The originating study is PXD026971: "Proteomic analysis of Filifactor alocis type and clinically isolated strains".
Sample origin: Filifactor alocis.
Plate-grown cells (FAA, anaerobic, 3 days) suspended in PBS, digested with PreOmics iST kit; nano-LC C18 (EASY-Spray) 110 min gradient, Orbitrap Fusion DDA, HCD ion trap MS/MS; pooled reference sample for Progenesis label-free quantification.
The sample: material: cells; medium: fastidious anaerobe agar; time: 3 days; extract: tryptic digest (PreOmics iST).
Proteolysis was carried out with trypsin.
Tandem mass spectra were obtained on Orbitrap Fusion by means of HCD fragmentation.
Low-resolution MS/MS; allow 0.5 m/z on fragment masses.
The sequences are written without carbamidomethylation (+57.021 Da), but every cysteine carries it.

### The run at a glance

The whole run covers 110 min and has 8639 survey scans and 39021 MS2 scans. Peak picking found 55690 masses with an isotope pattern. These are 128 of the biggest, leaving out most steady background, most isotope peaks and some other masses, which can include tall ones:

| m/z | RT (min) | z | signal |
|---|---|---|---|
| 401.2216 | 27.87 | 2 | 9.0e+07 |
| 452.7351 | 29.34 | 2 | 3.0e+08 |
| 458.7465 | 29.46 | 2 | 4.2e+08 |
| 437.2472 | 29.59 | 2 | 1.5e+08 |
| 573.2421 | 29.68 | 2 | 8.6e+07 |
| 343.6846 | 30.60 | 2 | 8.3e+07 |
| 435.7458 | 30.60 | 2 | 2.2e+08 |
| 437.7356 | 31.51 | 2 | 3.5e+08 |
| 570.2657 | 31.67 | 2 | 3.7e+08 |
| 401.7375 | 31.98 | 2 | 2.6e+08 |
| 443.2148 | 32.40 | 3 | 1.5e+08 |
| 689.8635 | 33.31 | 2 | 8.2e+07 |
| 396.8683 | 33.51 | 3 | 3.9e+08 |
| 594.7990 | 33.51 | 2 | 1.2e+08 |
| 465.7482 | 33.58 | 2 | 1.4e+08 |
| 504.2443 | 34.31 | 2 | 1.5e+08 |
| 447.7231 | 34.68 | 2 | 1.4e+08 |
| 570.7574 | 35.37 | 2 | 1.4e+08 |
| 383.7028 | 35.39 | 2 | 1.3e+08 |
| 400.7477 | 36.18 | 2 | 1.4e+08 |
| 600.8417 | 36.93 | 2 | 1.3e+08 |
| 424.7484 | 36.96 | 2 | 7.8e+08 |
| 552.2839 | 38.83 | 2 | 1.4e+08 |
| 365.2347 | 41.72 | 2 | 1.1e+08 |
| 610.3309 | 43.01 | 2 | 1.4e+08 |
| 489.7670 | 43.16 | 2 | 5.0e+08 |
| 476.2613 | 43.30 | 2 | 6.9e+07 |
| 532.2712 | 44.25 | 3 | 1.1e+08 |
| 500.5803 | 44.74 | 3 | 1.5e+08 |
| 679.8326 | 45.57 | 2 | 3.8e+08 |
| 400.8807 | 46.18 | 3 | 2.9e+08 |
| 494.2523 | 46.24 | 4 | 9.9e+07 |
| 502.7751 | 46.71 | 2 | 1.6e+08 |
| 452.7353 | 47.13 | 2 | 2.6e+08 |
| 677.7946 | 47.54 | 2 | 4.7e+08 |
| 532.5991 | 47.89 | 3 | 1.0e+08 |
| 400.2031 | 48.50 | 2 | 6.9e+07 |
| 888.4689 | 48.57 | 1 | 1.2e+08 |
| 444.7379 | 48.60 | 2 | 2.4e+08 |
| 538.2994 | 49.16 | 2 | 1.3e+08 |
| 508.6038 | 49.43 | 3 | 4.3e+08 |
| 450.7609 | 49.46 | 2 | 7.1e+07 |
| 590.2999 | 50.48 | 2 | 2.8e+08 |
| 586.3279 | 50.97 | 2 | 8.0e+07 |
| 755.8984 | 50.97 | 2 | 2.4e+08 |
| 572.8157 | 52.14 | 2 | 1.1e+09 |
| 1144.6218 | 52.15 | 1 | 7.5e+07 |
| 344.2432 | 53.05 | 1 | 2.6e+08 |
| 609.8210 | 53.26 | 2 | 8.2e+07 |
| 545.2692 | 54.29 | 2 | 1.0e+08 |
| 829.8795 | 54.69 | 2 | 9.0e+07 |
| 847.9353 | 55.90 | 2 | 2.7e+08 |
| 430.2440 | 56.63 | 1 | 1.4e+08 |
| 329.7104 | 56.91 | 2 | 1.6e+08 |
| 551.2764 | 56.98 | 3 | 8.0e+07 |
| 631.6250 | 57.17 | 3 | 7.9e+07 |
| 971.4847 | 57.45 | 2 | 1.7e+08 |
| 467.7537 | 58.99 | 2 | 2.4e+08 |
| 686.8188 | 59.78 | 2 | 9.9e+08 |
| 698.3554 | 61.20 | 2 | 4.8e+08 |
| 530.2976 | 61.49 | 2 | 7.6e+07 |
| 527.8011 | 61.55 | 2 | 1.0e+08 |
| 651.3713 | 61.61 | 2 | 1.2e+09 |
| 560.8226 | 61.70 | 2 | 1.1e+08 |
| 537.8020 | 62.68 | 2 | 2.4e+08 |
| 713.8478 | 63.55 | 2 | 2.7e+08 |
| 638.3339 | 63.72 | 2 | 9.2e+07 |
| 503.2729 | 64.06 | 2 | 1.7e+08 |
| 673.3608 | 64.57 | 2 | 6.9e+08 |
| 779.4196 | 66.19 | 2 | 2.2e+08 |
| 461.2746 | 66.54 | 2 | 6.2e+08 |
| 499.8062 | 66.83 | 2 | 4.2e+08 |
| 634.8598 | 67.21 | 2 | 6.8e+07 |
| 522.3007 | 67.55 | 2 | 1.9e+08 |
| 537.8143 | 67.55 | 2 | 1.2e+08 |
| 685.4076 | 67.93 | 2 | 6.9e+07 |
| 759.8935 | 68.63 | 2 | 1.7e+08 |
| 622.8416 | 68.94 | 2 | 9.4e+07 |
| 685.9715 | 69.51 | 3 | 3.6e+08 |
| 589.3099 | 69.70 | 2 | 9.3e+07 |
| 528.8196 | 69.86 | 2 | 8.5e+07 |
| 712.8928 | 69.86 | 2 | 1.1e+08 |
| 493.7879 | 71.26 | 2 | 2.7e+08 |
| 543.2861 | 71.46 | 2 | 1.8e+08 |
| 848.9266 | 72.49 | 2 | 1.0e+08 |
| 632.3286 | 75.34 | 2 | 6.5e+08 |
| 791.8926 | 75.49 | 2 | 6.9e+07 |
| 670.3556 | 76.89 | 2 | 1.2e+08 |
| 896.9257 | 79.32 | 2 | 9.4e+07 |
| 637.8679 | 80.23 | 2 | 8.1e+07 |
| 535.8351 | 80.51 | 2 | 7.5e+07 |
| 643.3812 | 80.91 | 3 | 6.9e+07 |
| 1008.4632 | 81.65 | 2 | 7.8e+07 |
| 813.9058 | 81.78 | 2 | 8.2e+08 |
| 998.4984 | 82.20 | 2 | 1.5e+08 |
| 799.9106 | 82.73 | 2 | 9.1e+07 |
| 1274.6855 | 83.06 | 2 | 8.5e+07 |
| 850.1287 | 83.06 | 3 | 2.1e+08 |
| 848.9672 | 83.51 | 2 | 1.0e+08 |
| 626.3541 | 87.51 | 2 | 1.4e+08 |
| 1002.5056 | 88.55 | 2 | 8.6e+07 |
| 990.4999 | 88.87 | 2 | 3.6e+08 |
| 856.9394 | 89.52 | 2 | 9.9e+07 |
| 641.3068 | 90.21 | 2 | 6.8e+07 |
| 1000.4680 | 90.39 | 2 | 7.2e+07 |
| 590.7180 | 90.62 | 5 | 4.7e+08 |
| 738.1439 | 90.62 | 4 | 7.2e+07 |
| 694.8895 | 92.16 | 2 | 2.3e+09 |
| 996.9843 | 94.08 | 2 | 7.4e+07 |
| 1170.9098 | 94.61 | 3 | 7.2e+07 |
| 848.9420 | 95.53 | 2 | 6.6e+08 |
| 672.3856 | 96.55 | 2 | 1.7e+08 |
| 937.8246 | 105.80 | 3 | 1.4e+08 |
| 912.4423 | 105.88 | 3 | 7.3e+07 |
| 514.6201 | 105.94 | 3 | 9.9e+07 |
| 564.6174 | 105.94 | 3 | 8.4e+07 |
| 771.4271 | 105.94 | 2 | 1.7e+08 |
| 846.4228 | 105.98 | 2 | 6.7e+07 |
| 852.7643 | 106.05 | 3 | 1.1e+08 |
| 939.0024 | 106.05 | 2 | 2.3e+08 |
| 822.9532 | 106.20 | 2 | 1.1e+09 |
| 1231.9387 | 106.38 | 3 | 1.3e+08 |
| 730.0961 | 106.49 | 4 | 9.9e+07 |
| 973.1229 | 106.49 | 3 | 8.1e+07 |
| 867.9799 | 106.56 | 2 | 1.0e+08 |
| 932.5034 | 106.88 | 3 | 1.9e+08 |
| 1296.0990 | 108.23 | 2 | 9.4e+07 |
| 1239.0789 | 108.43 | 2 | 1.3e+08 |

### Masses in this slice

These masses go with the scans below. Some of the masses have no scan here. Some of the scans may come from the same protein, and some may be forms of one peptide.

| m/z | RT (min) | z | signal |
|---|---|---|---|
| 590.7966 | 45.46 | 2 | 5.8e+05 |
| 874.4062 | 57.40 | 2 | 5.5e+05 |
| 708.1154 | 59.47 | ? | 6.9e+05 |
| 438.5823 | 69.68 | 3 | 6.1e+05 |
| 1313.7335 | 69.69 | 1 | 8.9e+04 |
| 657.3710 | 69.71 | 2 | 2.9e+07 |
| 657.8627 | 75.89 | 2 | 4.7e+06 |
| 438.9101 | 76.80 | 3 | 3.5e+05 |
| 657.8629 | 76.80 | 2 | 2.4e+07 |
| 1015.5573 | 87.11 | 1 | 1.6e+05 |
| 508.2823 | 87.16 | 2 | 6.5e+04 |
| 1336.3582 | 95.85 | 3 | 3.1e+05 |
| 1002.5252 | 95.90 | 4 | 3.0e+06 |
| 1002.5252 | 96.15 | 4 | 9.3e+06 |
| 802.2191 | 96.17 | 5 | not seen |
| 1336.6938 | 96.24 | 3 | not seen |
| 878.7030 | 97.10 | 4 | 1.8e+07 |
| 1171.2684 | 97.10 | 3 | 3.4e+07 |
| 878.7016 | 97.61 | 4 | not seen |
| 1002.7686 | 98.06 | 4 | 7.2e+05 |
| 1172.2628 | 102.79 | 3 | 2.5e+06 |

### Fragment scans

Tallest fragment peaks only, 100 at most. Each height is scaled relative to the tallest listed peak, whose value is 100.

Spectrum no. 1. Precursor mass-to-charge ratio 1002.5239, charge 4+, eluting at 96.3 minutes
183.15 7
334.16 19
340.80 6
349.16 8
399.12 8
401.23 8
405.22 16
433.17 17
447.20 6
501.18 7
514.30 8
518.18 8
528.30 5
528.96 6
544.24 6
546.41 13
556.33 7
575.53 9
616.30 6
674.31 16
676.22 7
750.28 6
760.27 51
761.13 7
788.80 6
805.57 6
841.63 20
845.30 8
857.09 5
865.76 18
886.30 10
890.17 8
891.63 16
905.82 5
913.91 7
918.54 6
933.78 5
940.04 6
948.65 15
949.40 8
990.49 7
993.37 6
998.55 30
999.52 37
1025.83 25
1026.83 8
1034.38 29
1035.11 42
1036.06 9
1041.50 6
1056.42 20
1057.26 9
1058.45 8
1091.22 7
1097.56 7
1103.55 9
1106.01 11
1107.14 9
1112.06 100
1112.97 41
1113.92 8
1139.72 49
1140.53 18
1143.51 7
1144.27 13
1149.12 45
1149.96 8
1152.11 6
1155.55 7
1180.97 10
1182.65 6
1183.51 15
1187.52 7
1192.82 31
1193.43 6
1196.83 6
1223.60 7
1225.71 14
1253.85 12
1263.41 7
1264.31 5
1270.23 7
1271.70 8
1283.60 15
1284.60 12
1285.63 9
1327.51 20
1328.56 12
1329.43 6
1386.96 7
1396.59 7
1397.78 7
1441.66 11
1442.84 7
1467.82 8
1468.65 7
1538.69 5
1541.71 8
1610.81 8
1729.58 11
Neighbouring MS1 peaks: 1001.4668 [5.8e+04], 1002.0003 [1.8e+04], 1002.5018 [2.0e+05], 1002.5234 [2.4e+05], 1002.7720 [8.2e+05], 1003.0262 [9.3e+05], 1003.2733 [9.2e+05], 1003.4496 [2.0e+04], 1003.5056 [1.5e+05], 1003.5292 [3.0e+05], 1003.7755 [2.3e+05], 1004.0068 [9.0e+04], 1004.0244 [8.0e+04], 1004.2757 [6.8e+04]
Assigned peaks: y33+++ (1112.06); y22+++ (760.27); y22++ (1139.72); y19++ (999.52); y8 (998.55); y20++ (1034.38); b21++ (1056.42); b3 (334.16); b4 (433.17); y17++ (891.63); b6 (674.31); a4 (405.22); y11 (1283.60); y18++ (948.65); b5 (546.41); y25++ (1253.85); y11 iso1 (1284.60); y4 (514.30); y13 (1467.82); y3 (401.23); b15-NH3 (1541.71); y9++ (556.33); y21++ (1091.22); y13 iso1 (1468.65); b18++ (913.91); y10 (1182.65); y23++ (1196.83); y15++ (805.57); b5-H2O (528.30)
Peptide: FADVLQPGNHGTTYGGNPIATNTAAAALTAIIENKLPER (firm)

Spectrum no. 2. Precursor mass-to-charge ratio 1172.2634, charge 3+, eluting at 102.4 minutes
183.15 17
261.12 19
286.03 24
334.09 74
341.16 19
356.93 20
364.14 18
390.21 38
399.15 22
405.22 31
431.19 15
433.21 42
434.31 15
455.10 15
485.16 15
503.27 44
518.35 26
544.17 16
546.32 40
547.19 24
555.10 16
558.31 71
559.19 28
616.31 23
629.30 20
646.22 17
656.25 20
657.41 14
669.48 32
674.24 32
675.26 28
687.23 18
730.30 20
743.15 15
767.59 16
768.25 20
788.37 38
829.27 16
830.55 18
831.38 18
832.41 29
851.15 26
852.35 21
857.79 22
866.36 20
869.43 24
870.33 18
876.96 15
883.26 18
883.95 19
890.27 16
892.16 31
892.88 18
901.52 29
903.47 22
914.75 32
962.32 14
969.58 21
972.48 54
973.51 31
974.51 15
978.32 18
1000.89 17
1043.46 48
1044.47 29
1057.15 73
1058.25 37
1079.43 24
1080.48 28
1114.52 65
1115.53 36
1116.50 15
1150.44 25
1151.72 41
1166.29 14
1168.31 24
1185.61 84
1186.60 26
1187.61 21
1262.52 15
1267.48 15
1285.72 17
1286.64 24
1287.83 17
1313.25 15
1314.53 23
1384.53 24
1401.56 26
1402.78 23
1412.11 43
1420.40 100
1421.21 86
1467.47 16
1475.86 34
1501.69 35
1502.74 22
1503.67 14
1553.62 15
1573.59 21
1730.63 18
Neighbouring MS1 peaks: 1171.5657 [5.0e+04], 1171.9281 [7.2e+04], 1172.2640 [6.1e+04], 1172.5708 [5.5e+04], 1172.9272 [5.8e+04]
Assigned peaks: y29++ (1420.40); y12 (1185.61); b3 (334.09); b21++ (1057.15); y11 (1114.52); y9 (972.48); y10 (1043.46); y4 (503.27); b4 (433.21); b5 (546.32); y7 (788.37); y3 (390.21); y11 iso1 (1115.53); y15 (1501.69); b18++ or y28+++ (914.75); b6 (674.24); y18++ (892.16); y9 iso1 (973.51); y8 (901.52); y10 iso1 (1044.47); b10 (1080.48); y12 iso1 (1186.60); y13 (1286.64); y5 (616.31); b6-H2O (656.25); b17++ (866.36); y2 (261.12); y6 (687.23); b17 (1730.63); y13 iso1 (1287.83); y26++ (1285.72); b4 iso1 (434.31); y4-H2O (485.16)
Peptide: FADVLQPGN(deam)HGTTYGGNPIATNTAAAALTAIIENK selected as M+2 (tentative); else FADVLQPGNHGTTYGGN(deam)PIATNTAAAALTAIIENK selected as M+2 (speculative); else FADVLQPGNHGTTYGGNPIATN(deam)TAAAALTAIIENK selected as M+2 (speculative)

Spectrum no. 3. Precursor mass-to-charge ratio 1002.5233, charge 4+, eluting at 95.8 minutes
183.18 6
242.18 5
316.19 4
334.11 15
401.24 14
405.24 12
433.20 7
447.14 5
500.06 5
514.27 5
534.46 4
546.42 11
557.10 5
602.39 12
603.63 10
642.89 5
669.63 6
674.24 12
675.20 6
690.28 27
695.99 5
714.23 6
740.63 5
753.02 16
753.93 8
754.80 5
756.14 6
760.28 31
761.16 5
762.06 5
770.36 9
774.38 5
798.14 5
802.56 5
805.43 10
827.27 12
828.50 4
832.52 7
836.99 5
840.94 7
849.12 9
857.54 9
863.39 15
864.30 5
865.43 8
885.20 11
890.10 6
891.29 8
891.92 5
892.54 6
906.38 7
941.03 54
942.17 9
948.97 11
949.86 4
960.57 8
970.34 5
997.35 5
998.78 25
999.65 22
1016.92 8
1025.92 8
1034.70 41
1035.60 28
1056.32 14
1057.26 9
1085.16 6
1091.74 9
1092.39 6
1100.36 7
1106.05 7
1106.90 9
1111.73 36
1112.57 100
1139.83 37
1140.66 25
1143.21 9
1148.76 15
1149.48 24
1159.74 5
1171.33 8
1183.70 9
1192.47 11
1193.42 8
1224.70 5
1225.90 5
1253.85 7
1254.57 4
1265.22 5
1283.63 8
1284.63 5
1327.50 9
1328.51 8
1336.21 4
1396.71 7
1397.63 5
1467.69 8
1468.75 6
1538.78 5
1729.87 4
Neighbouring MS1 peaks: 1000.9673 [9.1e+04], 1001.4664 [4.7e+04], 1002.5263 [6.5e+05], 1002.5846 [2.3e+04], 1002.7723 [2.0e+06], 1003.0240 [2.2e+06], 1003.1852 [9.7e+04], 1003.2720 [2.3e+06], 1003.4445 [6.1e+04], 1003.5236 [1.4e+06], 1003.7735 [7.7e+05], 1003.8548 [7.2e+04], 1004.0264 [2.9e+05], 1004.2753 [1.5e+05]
The same precursor as scan 1 and at about the same time. The peaks in common include that scan's y8, y11, y13, y15++, y20++, y22++, y22+++ and y25++.
Assigned peaks: y20++ (1034.70); y22++ (1139.83); y9 (1111.73); y22+++ (760.28); y20+++ (690.28); y8 (998.78); b3 (334.11); y3 (401.24); b21++ (1056.32); a4 (405.24); b6 (674.24); b5 (546.42); y35+++ (1192.47); y15++ (805.43); y13 (1467.69); b17++ (865.43); y11 (1283.63); b4 (433.20); y25++ (1253.85); y12 (1396.71); y13 iso1 (1468.75); b6 iso1 (675.20); y4 (514.27); y12 iso1 (1397.63); y11 iso1 (1284.63); y14 (1538.78); b3-H2O (316.19); b17 (1729.87)
Peptide: FADVLQPGNHGTTYGGNPIATNTAAAALTAIIENKLPER (firm)

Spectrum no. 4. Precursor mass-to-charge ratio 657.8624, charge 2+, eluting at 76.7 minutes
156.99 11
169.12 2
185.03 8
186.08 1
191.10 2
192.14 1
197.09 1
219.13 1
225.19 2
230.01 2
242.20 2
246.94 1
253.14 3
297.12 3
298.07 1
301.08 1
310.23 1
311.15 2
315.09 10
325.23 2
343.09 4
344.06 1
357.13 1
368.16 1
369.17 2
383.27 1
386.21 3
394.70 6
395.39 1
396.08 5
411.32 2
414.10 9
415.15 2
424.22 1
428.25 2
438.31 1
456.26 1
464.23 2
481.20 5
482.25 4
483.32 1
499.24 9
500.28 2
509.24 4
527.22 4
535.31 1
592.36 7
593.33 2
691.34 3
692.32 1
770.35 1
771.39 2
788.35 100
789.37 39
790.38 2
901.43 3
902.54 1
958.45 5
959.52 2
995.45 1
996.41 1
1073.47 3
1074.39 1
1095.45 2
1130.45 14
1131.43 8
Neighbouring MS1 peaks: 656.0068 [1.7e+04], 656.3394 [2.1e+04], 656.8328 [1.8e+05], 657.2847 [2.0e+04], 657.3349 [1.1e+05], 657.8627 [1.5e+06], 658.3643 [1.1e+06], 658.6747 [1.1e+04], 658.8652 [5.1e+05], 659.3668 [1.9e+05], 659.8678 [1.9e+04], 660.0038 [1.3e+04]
Assigned peaks: y8 (788.35); y8 iso1 (789.37); y12 (1130.45); y1-H2O or a2 (156.99); a6 (499.24); b5 (414.10); y12 iso1 (1131.43); b2 (185.03); y6 (592.36); y8++ (394.70); b5-H2O (396.08); y10 (958.45); b6-H2O (509.24); b6 (527.22); a5 (386.21); y7 (691.34); y11 (1073.47); y9 (901.43); y6 iso1 (593.33); b3 (242.20); y8-NH3 (771.39); y10 iso1 (959.52); y4 (464.23); b5 iso1 (415.15); y9 iso1 (902.54); y11 iso1 (1074.39); y7 iso1 (692.32)
Peptide: ALGN(deam)GIPVGAFAAR (firm)

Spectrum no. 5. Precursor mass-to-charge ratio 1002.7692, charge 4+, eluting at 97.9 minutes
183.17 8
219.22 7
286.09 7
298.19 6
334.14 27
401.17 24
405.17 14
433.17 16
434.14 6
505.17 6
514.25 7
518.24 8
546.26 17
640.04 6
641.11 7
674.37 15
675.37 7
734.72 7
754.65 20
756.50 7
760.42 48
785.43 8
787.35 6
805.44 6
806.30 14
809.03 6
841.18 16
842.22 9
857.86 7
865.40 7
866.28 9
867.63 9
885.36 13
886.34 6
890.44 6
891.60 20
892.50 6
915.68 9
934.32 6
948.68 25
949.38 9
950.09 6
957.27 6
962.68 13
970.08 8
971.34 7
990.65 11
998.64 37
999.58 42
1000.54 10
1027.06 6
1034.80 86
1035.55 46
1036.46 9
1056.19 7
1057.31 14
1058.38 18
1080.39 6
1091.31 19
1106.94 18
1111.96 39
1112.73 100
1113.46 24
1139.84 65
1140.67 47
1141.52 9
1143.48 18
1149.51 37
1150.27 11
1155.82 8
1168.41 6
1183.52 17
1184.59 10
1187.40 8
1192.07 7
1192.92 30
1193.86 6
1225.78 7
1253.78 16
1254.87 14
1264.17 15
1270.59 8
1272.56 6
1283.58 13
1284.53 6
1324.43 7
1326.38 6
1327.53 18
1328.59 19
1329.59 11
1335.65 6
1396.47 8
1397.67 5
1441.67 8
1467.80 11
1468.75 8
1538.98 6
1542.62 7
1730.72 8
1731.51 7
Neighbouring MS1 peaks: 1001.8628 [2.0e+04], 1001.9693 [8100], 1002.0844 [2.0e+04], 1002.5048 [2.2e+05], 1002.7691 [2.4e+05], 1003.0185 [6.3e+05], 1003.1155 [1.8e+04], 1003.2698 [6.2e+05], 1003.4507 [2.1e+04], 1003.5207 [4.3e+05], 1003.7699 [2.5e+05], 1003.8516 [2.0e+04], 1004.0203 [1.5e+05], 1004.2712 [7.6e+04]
Assigned peaks: y33+++ (1112.73); y20++ (1034.80); y22++ (1139.84); y22+++ (760.42); y19++ (999.58); y8 (998.64); y35+++ (1192.92); b3 (334.14); y3 (401.17); y17++ (891.60); b5 (546.26); b4 (433.17); y16++ (841.18); y37+++ (1264.17); b6 (674.37); a4 (405.17); y7 (885.36); y13 (1467.80); y19-H2O++ (990.65); y13 iso1 (1468.75); y2-H2O (286.09); b2 (219.22); b6 iso1 (675.37); b17++ (865.40); y4 (514.25); y6 (756.50); b4 iso1 (434.14); y14 (1538.98); y15++ (805.44); y26++ (1335.65); y7 iso1 (886.34)
Peptide: FADVLQPGNHGTTYGGNPIATN(deam)TAAAALTAIIENKLPER (tentative); else FADVLQPGN(deam)HGTTYGGNPIATNTAAAALTAIIENKLPER (speculative); else FADVLQPGNHGTTYGGNPIATNTAAAALTAIIENKLPER selected as M+1 (speculative); else FADVLQPGNHGTTYGGN(deam)PIATNTAAAALTAIIENKLPER (speculative)

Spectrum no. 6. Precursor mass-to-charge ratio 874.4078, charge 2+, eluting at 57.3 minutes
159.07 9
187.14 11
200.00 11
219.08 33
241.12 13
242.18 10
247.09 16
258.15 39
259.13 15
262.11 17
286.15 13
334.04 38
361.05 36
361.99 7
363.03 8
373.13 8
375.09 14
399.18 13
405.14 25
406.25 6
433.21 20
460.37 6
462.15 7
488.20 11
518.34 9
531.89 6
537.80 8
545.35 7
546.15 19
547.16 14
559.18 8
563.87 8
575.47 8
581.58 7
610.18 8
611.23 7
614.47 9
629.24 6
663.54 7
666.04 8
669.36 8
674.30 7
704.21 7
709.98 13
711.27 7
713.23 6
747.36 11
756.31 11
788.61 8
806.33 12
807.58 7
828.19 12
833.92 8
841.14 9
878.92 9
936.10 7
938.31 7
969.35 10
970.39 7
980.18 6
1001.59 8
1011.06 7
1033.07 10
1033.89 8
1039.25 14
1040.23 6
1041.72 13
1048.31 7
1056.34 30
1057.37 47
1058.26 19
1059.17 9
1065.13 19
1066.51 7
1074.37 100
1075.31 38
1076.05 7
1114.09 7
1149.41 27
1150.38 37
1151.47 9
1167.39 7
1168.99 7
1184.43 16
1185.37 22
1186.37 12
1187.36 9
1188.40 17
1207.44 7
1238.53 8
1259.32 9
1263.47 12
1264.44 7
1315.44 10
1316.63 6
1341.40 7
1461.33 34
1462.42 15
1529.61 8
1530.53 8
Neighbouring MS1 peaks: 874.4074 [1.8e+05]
Relative to scan 3, the neutral mass is about 2259.26 Da lighter. Shared peaks include scan 3's b3, b4, b5 and b6.
Assigned peaks: y11 (1074.37); y11-NH3 (1057.37); b3 (334.04); y11 iso1 (1075.31); b2 (219.08); a4 (405.14); b4 (433.21); b5 (546.15); y11-NH3 iso1 (1058.26); y12-H2O (1184.43); y3 (247.09); y8 (806.33); y15-H2O++ (756.31); y13 (1315.44); a5 (518.34); y7 (669.36); y15 (1529.61); y11++ (537.80); y15 iso1 (1530.53); b6 (674.30); y13 iso1 (1316.63)
Peptide: FADVLQPGNHGTTYGGN (firm)

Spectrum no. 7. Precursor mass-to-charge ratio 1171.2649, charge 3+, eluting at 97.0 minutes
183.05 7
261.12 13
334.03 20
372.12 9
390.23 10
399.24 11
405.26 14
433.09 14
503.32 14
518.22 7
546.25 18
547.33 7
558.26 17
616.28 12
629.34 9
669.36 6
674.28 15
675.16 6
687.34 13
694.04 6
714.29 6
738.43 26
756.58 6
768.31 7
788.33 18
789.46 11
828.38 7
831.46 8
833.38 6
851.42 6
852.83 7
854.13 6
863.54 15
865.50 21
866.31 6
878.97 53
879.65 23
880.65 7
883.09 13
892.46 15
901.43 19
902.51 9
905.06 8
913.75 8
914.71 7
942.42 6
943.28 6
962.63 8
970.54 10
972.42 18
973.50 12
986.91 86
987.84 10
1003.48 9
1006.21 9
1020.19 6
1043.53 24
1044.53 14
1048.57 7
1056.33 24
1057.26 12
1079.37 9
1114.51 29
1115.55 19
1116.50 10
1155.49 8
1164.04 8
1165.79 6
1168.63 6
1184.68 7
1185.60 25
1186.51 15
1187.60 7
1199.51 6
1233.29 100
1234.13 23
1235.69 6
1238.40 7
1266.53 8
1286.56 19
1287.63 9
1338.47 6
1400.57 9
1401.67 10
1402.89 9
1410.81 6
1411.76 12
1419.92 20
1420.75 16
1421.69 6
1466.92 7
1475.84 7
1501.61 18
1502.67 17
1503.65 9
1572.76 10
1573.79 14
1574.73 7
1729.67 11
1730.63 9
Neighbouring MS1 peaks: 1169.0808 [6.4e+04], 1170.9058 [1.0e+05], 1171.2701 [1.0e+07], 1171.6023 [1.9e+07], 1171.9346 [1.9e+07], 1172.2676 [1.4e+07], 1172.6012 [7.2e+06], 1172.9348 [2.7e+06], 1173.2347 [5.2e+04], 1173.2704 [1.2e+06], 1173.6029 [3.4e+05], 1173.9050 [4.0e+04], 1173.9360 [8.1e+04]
Compared with scan 3, the neutral mass is about 495.29 Da lighter. The peaks in common include scan 3's b3, b4, b5, b6, b17, b17++ and b21++. Shifted by that mass: scan 3's y8 to 503.32 (y4 here), y9 to 616.28 (y5 here), y11 to 788.33 (y7 here), y12 to 901.43 (y8 here), y13 to 972.42 (y9 here).
Assigned peaks: y11 (1114.51); y12 (1185.60); y10 (1043.53); b21++ (1056.33); b17++ (865.50); b3 (334.03); y29++ (1419.92); y13 (1286.56); y8 (901.43); y11 iso1 (1115.55); b14 (1501.61); y9 (972.42); y7 (788.33); b5 (546.25); b14 iso1 (1502.67); y12 iso1 (1186.51); y18++ (892.46); b6 (674.28); y4 (503.32); b4 (433.09); y10 iso1 (1044.53); y18-H2O++ (883.09); y2 (261.12); y6 (687.34); y9 iso1 (973.50); y5 (616.28); b17 (1729.67); y7 iso1 (789.46); b19++ (970.54); y16 (1572.76); y14 iso1 (1401.67); y3 (390.23); y8 iso1 (902.51); y3-H2O (372.12); y14 (1400.57); y21++ or b20++ (1006.21); y13 iso1 (1287.63); b17 iso1 (1730.63); b10 (1079.37); b23-NH3++ or b23-H2O++ (1155.49); b23++ (1164.04); b18++ (913.75); b5 iso1 (547.33); b8 (828.38); a5 (518.22); y12-NH3 (1168.63); y6-H2O (669.36); b24++ (1199.51); y29-H2O++ (1410.81); b6 iso1 (675.16); b13 (1338.47); b9 (942.42)
Peptide: FADVLQPGNHGTTYGGNPIATNTAAAALTAIIENK (firm)

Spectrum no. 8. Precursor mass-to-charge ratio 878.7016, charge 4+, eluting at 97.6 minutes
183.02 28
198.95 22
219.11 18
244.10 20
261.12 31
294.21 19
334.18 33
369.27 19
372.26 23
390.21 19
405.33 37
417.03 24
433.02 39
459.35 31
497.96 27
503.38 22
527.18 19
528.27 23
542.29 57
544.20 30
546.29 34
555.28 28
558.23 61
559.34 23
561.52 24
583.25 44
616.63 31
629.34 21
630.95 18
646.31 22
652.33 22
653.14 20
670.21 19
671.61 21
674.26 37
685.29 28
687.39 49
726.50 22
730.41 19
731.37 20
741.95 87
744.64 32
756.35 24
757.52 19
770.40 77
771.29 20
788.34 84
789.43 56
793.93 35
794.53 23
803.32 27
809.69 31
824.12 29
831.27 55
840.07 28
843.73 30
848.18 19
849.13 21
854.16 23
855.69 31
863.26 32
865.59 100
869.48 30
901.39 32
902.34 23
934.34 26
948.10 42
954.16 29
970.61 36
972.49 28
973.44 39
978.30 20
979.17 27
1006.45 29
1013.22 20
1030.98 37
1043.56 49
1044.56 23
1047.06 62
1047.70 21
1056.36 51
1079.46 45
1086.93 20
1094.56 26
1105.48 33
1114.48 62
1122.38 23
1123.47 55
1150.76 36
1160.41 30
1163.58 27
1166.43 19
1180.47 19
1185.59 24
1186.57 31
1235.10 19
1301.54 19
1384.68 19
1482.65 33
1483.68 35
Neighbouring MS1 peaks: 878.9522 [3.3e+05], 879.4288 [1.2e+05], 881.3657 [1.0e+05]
Same neutral mass as scan 7, at another charge. Shared peaks include scan 7's y3, y6, y7, y8, y9, y10, y11 and y12.
Assigned peaks: b17++ (865.59); y7 (788.34); y11 (1114.48); b21++ (1056.36); y6 (687.39); y10 (1043.56); b10 (1079.46); b4 (433.02); b6 (674.26); b19++ (970.61); y30++ (1483.68); b5 (546.29); b3 (334.18); y8 (901.39); y2 (261.12); y17++ (843.73); y21++ or b20++ (1006.45); y9 (972.49); y12 (1185.59); y34+++ (1122.38); y8 iso1 (902.34); y10 iso1 (1044.56); b5-H2O (528.27); a6 (646.31); b25++ (1235.10); y3 (390.21); b13++ or y6-NH3 (670.21); b2 (219.11)
Peptide: FADVLQPGNHGTTYGGNPIATNTAAAALTAIIENK (firm)

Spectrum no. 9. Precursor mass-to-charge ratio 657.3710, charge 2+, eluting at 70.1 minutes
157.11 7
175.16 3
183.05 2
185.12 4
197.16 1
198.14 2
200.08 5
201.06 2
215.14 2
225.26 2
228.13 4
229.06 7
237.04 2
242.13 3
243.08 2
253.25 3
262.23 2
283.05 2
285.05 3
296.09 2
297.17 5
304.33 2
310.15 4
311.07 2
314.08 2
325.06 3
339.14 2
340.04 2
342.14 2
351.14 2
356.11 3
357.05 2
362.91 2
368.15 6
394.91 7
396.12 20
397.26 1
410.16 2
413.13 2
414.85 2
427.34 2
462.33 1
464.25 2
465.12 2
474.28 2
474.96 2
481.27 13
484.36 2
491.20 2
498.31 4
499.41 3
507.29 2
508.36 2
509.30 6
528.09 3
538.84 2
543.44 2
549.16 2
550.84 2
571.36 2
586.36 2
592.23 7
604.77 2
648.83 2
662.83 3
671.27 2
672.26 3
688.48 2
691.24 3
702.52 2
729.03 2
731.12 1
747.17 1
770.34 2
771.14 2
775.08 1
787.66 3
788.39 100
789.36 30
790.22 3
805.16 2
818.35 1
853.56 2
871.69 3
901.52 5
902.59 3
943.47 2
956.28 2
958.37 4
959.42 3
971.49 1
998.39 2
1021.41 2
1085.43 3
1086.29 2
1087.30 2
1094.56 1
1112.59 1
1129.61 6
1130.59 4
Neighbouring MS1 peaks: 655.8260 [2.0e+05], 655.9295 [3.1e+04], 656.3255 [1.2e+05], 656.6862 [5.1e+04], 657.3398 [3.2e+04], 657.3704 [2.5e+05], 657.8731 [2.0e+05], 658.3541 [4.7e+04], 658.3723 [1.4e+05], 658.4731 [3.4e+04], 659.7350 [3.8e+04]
Compared with scan 4, this peptide measures about 0.98 Da lighter. Shared peaks include that scan's b2, b3, y6, y8 and y9.
Assigned peaks: y8 (788.39); y8 iso1 (789.36); b5-NH3 (396.12); y2-NH3 (229.06); y6 (592.23); b6-NH3 (509.30); y12 (1129.61); y9 (901.52); b2 (185.12); a6 (498.31); y12 iso1 (1130.59); y2-H2O (228.13); b3 (242.13); y1 (175.16); b4 (356.11); y9 iso1 (902.59); b5 (413.13); b6-H2O (508.36); b5-NH3 iso1 (397.26)
Peptide: ALGNGIPVGAFAAR (firm)

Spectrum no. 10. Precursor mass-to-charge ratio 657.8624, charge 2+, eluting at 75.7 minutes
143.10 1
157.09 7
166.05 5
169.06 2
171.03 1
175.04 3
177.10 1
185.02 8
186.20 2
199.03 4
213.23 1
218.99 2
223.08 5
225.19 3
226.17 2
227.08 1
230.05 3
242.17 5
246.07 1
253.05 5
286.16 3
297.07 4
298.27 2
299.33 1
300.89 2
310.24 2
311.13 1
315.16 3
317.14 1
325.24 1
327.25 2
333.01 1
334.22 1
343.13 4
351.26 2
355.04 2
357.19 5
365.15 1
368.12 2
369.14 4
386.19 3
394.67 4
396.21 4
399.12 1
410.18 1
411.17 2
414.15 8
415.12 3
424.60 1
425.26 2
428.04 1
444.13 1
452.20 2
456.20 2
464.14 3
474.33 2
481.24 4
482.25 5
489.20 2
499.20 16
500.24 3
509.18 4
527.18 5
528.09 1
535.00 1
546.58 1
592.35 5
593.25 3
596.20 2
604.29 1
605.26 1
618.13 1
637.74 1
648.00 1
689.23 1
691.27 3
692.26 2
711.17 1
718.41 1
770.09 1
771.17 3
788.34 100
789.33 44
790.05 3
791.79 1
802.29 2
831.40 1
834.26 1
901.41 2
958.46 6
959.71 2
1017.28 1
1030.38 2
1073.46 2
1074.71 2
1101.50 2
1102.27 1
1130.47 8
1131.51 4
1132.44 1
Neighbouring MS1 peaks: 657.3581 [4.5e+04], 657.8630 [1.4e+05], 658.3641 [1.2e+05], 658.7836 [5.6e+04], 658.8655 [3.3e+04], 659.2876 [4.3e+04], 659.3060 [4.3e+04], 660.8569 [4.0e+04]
Same precursor as scan 4. Recurring here: that scan's b6, y4, y6, y7, y8, y8++, y10 and y12.
Assigned peaks: y8 (788.34); y8 iso1 (789.33); a6 (499.20); b2 (185.02); y12 (1130.47); b5 (414.15); y10 (958.46); b3 (242.17); y6 (592.35); b4 (357.19); b6 (527.18); y8++ (394.67); y12 iso1 (1131.51); b5-H2O (396.21); b6-H2O (509.18); y4 (464.14); a5 (386.19); y1 (175.04); y7 (691.27); y6 iso1 (593.25); b6 iso1 (528.09)
Peptide: ALGN(deam)GIPVGAFAAR (firm)

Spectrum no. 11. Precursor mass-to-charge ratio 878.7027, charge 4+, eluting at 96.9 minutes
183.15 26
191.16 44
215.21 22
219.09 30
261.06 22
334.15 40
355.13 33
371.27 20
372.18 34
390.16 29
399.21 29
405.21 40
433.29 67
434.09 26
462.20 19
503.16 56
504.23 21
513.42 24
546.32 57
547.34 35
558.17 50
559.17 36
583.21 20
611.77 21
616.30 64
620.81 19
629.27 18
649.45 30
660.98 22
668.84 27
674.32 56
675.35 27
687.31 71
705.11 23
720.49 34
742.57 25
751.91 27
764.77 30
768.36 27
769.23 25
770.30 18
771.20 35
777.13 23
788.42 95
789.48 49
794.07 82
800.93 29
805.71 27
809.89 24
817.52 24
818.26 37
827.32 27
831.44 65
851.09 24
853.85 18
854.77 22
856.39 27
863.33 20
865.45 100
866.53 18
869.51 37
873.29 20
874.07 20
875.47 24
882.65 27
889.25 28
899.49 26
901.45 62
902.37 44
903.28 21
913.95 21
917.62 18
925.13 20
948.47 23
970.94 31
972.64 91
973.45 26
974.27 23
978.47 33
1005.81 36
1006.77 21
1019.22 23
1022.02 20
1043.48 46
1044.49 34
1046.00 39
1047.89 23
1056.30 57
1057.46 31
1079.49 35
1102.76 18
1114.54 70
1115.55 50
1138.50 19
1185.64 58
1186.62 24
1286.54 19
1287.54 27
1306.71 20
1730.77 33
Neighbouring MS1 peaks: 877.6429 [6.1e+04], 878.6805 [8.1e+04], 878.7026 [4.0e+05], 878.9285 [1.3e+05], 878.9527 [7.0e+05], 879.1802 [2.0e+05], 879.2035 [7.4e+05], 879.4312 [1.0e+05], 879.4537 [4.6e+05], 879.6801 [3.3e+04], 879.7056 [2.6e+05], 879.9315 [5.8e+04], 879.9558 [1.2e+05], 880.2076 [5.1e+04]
Same precursor as scan 8. Recurring here: that scan's y3, y6, y7, y8, y9, y10, y11 and y12.
Assigned peaks: b17++ (865.45); y7 (788.42); y9 (972.64); y6 (687.31); y11 (1114.54); b4 (433.29); y5 (616.30); y8 (901.45); y12 (1185.64); b21++ (1056.30); b5 (546.32); b6 (674.32); y4 (503.16); y11 iso1 (1115.55); y7 iso1 (789.48); y10 (1043.48); y8 iso1 (902.37); a2 (191.16); b3 (334.15); b20++ or y21++ (1005.81); b7 (771.20); b10 (1079.49); y10 iso1 (1044.49); b19++ (970.94); b2 (219.09); y3 (390.16); b6 iso1 (675.35); b17-H2O++ (856.39); y9 iso1 (973.45); b4 iso1 (434.09); y12 iso1 (1186.62); y2 (261.06); b18++ (913.95); y4 iso1 (504.23); y13 (1286.54); y23++ (1138.50)
Peptide: FADVLQPGNHGTTYGGNPIATNTAAAALTAIIENK (firm)

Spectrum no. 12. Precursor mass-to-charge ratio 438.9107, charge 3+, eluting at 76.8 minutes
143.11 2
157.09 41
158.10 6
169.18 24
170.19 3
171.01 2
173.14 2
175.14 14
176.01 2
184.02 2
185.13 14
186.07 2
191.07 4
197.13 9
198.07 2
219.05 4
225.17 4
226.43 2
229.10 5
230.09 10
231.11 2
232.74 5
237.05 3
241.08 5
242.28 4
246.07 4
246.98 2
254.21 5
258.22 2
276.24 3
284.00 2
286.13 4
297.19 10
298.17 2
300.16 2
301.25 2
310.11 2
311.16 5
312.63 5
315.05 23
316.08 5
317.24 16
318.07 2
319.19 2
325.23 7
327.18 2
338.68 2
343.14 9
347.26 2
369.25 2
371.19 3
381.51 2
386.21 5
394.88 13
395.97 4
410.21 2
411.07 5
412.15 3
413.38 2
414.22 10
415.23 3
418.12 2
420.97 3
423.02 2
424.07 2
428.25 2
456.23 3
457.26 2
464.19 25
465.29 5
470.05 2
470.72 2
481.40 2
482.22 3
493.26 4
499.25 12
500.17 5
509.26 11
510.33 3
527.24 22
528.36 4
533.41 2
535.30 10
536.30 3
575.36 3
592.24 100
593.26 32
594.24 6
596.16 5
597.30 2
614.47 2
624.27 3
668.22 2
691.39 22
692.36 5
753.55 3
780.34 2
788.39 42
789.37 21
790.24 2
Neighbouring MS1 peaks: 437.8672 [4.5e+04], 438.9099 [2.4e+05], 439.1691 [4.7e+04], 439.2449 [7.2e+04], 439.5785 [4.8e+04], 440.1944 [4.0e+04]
Same neutral mass as scan 4, in a different charge state and at about the same time. Shared peaks include that scan's b2, b5, b6, y4, y6, y7, y8 and y8++.
Assigned peaks: y6 (592.24); y8 (788.39); a2 or y1-H2O (157.09); y6 iso1 (593.26); y4 (464.19); b6 (527.24); y7 (691.39); y8 iso1 (789.37); y3 (317.24); y1 (175.14); b2 (185.13); y8++ (394.88); a6 (499.25); b6-H2O (509.26); b5 (414.22); y5 (535.30); y7 iso1 (692.36); y4 iso1 (465.29); b6 iso1 (528.36); y2 (246.07); y5 iso1 (536.30); b7 (624.27); b5 iso1 (415.23)
Peptide: ALGN(deam)GIPVGAFAAR (good)

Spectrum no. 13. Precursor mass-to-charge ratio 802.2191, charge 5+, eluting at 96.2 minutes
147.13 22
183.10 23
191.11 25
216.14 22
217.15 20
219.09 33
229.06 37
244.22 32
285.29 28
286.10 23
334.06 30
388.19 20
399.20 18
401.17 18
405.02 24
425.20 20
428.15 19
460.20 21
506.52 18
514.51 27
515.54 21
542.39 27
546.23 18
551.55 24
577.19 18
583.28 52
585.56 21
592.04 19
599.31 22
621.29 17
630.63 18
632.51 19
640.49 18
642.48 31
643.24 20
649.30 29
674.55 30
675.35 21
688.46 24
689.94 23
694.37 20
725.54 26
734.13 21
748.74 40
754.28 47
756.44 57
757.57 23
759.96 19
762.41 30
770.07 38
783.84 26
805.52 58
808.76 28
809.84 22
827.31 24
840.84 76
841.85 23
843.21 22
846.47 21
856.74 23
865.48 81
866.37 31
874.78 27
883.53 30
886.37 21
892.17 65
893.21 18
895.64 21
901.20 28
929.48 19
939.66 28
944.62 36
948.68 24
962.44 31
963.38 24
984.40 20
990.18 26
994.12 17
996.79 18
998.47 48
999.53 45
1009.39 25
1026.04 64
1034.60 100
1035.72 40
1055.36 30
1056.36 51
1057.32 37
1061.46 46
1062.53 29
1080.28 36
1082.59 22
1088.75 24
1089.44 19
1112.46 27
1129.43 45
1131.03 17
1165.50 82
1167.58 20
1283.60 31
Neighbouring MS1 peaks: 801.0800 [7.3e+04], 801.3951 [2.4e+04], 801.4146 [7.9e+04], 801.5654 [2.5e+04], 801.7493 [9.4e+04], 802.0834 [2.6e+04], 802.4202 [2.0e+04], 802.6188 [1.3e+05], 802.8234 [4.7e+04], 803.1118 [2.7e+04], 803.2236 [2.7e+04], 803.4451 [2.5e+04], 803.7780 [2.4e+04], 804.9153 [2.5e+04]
The same neutral mass as scan 3, in a different charge state and at about the same time. Shared peaks include scan 3's b5, b17++, b21++, y3, y8, y11, y15++ and y20++.
Assigned peaks: y20++ (1034.60); b35+++ (1165.50); b17++ (865.48); y15++ (805.52); y6 (756.44); b21++ (1056.36); y8 (998.47); y14++ (770.07); b2 (219.09); y5 (642.48); y11 (1283.60); b3 (334.06); a2 (191.11); y18++ (948.68); y6 iso1 (757.57); y10++ (592.04); b5 (546.23); y3 (401.17)
Peptide: FADVLQPGNHGTTYGGNPIATNTAAAALTAIIENKLPER (firm)

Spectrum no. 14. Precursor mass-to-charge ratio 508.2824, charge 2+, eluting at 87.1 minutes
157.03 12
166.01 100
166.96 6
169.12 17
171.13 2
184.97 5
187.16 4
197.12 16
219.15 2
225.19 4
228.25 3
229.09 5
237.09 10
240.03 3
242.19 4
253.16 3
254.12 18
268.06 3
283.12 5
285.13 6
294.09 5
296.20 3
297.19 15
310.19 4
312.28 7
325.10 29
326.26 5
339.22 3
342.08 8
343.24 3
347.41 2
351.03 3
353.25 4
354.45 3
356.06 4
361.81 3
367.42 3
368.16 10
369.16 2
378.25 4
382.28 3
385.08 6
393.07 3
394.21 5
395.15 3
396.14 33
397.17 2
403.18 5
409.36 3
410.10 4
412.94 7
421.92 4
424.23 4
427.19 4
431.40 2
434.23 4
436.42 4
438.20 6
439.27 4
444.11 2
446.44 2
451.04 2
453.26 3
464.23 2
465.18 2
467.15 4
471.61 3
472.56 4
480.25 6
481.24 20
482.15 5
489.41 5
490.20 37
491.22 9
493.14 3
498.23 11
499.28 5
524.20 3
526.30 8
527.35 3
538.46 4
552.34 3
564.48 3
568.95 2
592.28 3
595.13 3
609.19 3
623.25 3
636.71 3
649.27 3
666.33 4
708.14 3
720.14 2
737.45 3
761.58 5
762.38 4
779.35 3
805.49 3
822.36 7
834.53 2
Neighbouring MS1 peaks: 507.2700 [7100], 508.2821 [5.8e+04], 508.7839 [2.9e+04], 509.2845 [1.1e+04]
Compared with scan 9, the neutral mass is about 298.18 Da lighter. Recurring here: that scan's b3 and b4. Shifted by that mass: scan 9's y6 to 294.09 (y3 here), y8 to 490.20 (y5 here).
Assigned peaks: y1 (166.01); y5 (490.20); b5-NH3 (396.14); a2 (157.03); a6 (498.23); y2 (237.09); y5 iso1 (491.22); b6 (526.30); y3 (294.09); b4 (356.06); b3 (242.19); b7 (623.25); b9 (779.35); b6 iso1 (527.35); y4 (393.07); b5-NH3 iso1 (397.17)
Peptide: ALGNGIPVGAF (firm)

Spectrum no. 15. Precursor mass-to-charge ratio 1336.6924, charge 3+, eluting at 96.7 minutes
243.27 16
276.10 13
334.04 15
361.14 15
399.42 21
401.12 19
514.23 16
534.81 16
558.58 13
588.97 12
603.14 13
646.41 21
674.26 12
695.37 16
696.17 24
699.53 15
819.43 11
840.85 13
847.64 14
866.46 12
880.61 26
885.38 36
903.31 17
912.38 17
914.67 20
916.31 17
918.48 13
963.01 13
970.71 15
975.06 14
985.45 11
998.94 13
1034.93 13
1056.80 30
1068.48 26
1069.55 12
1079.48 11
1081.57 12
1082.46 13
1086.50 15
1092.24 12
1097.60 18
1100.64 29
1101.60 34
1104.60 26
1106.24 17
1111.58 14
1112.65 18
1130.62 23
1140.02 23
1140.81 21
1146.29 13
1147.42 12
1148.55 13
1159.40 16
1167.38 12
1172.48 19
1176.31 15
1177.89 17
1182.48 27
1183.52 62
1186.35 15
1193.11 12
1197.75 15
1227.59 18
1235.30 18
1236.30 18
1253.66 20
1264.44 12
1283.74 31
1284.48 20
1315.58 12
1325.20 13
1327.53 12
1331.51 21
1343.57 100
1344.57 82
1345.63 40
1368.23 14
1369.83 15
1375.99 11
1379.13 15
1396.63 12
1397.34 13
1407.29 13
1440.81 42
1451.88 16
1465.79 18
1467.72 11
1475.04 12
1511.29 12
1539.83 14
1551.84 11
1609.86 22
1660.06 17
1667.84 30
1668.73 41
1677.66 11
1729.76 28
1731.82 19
Assigned peaks: y7 (885.38); y11 (1283.74); b21++ (1056.80); y33++ (1667.84); b17 (1729.76); b22-H2O++ (1104.60); y15 (1609.86); y25++ (1253.66); y3 (401.12); y34++ (1731.82); b25++ or b37+++ (1235.30); y4 (514.23); b19++ (970.71); b3 (334.04); y9 (1111.58); y19++ (998.94); b6 (674.26); y12 (1396.63); b10 (1079.48); y13 (1467.72)
Peptide: FADVLQPGNHGTTYGGNPIATNTAAAALTAIIENKLPER selected as M+1 (tentative); else FADVLQPGNHGTTYGGNPIATN(deam)TAAAALTAIIENKLPER (speculative)
Either deamidation, or the instrument picked a heavier isotope.

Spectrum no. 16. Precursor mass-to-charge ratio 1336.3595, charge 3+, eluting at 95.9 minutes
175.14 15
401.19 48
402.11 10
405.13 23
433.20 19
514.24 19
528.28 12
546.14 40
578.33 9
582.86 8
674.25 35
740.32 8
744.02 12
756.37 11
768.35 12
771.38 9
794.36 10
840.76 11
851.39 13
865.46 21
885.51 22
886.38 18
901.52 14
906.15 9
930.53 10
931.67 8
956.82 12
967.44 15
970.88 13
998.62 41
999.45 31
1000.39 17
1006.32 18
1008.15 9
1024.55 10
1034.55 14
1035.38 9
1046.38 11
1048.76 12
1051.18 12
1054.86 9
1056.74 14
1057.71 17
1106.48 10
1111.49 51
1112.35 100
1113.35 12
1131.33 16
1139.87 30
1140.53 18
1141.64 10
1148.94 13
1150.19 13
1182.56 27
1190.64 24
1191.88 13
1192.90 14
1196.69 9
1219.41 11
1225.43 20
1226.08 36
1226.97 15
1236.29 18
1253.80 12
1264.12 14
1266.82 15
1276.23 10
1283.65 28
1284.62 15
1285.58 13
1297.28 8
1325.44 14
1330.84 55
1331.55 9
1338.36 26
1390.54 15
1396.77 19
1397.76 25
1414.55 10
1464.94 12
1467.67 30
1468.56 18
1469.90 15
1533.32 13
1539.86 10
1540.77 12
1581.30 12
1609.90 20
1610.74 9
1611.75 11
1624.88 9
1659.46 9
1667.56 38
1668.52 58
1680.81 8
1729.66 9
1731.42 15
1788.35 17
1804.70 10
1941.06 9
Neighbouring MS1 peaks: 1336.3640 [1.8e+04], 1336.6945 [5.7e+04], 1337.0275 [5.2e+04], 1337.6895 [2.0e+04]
Same neutral mass as scan 13, in a different charge state and at about the same time. Shared peaks include that scan's b5, b17++, b21++, y3, y6, y8, y11 and y20++.
Assigned peaks: y9 (1111.49); y3 (401.19); y8 (998.62); b5 (546.14); y33++ (1667.56); b25-H2O++ (1226.08); b6 (674.25); y8 iso1 (999.45); y22++ (1139.87); y13 (1467.67); y11 (1283.65); y10 (1182.56); b24-H2O++ (1190.64); y7 (885.51); b17++ (865.46); y24++ or y36+++ (1225.43); y15 (1609.90); b4 (433.20); y12 (1396.77); y4 (514.24); y13 iso1 (1468.56); b20++ (1006.32); y35++ (1788.35); y11 iso1 (1284.62); y34++ (1731.42); y1 (175.14); y20++ (1034.55); b21++ (1056.74); y30++ (1533.32); b19++ or y29-H2O+++ (970.88); y29++ (1464.94); y25++ (1253.80); b5-H2O (528.28); y6 (756.37); y3 iso1 (402.11); y15 iso1 (1610.74); b17 (1729.66); b7 (771.38); y23++ (1196.69); b27-H2O++ (1297.28); y16 (1680.81)
Peptide: FADVLQPGNHGTTYGGNPIATNTAAAALTAIIENKLPER (firm)

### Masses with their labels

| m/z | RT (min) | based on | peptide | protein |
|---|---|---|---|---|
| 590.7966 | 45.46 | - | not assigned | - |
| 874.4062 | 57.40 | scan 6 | FADVLQPGNHGTTYGGN | argD |
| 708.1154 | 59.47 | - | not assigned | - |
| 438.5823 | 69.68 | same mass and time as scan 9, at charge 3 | ALGNGIPVGAFAAR | argD |
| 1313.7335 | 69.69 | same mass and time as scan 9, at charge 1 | ALGNGIPVGAFAAR | argD |
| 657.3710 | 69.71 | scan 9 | ALGNGIPVGAFAAR | argD |
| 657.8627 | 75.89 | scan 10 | ALGN(deam)GIPVGAFAAR | argD |
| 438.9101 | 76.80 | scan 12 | ALGN(deam)GIPVGAFAAR | argD |
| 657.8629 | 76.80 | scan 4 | ALGN(deam)GIPVGAFAAR | argD |
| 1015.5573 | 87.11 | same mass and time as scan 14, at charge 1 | ALGNGIPVGAF | argD |
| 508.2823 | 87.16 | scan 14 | ALGNGIPVGAF | argD |
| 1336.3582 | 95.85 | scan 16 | FADVLQPGNHGTTYGGNPIATNTAAAALTAIIENKLPER | argD |
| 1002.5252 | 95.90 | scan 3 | FADVLQPGNHGTTYGGNPIATNTAAAALTAIIENKLPER | argD |
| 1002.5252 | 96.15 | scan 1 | FADVLQPGNHGTTYGGNPIATNTAAAALTAIIENKLPER | argD |
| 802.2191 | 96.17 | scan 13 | FADVLQPGNHGTTYGGNPIATNTAAAALTAIIENKLPER | argD |
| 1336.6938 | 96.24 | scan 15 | FADVLQPGNHGTTYGGNPIATNTAAAALTAIIENKLPER selected as M+1 (uncertain) | argD |
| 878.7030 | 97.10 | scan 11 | FADVLQPGNHGTTYGGNPIATNTAAAALTAIIENK | argD |
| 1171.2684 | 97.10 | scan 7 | FADVLQPGNHGTTYGGNPIATNTAAAALTAIIENK | argD |
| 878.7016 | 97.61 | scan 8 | FADVLQPGNHGTTYGGNPIATNTAAAALTAIIENK | argD |
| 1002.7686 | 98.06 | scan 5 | FADVLQPGNHGTTYGGNPIATN(deam)TAAAALTAIIENKLPER (modification uncertain) | argD |
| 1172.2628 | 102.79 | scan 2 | FADVLQPGN(deam)HGTTYGGNPIATNTAAAALTAIIENK selected as M+2 (uncertain) | argD |

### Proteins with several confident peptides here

- Scans 1, 2, 3, 4, 5, 6, 7, 8, 9, 10, 11, 12, 13, 14, 15 and 16: 5 peptides of Acetylornithine aminotransferase (argD, D6GTY0). These scans cover residues 258-271 and 274-312 of its 404 residues.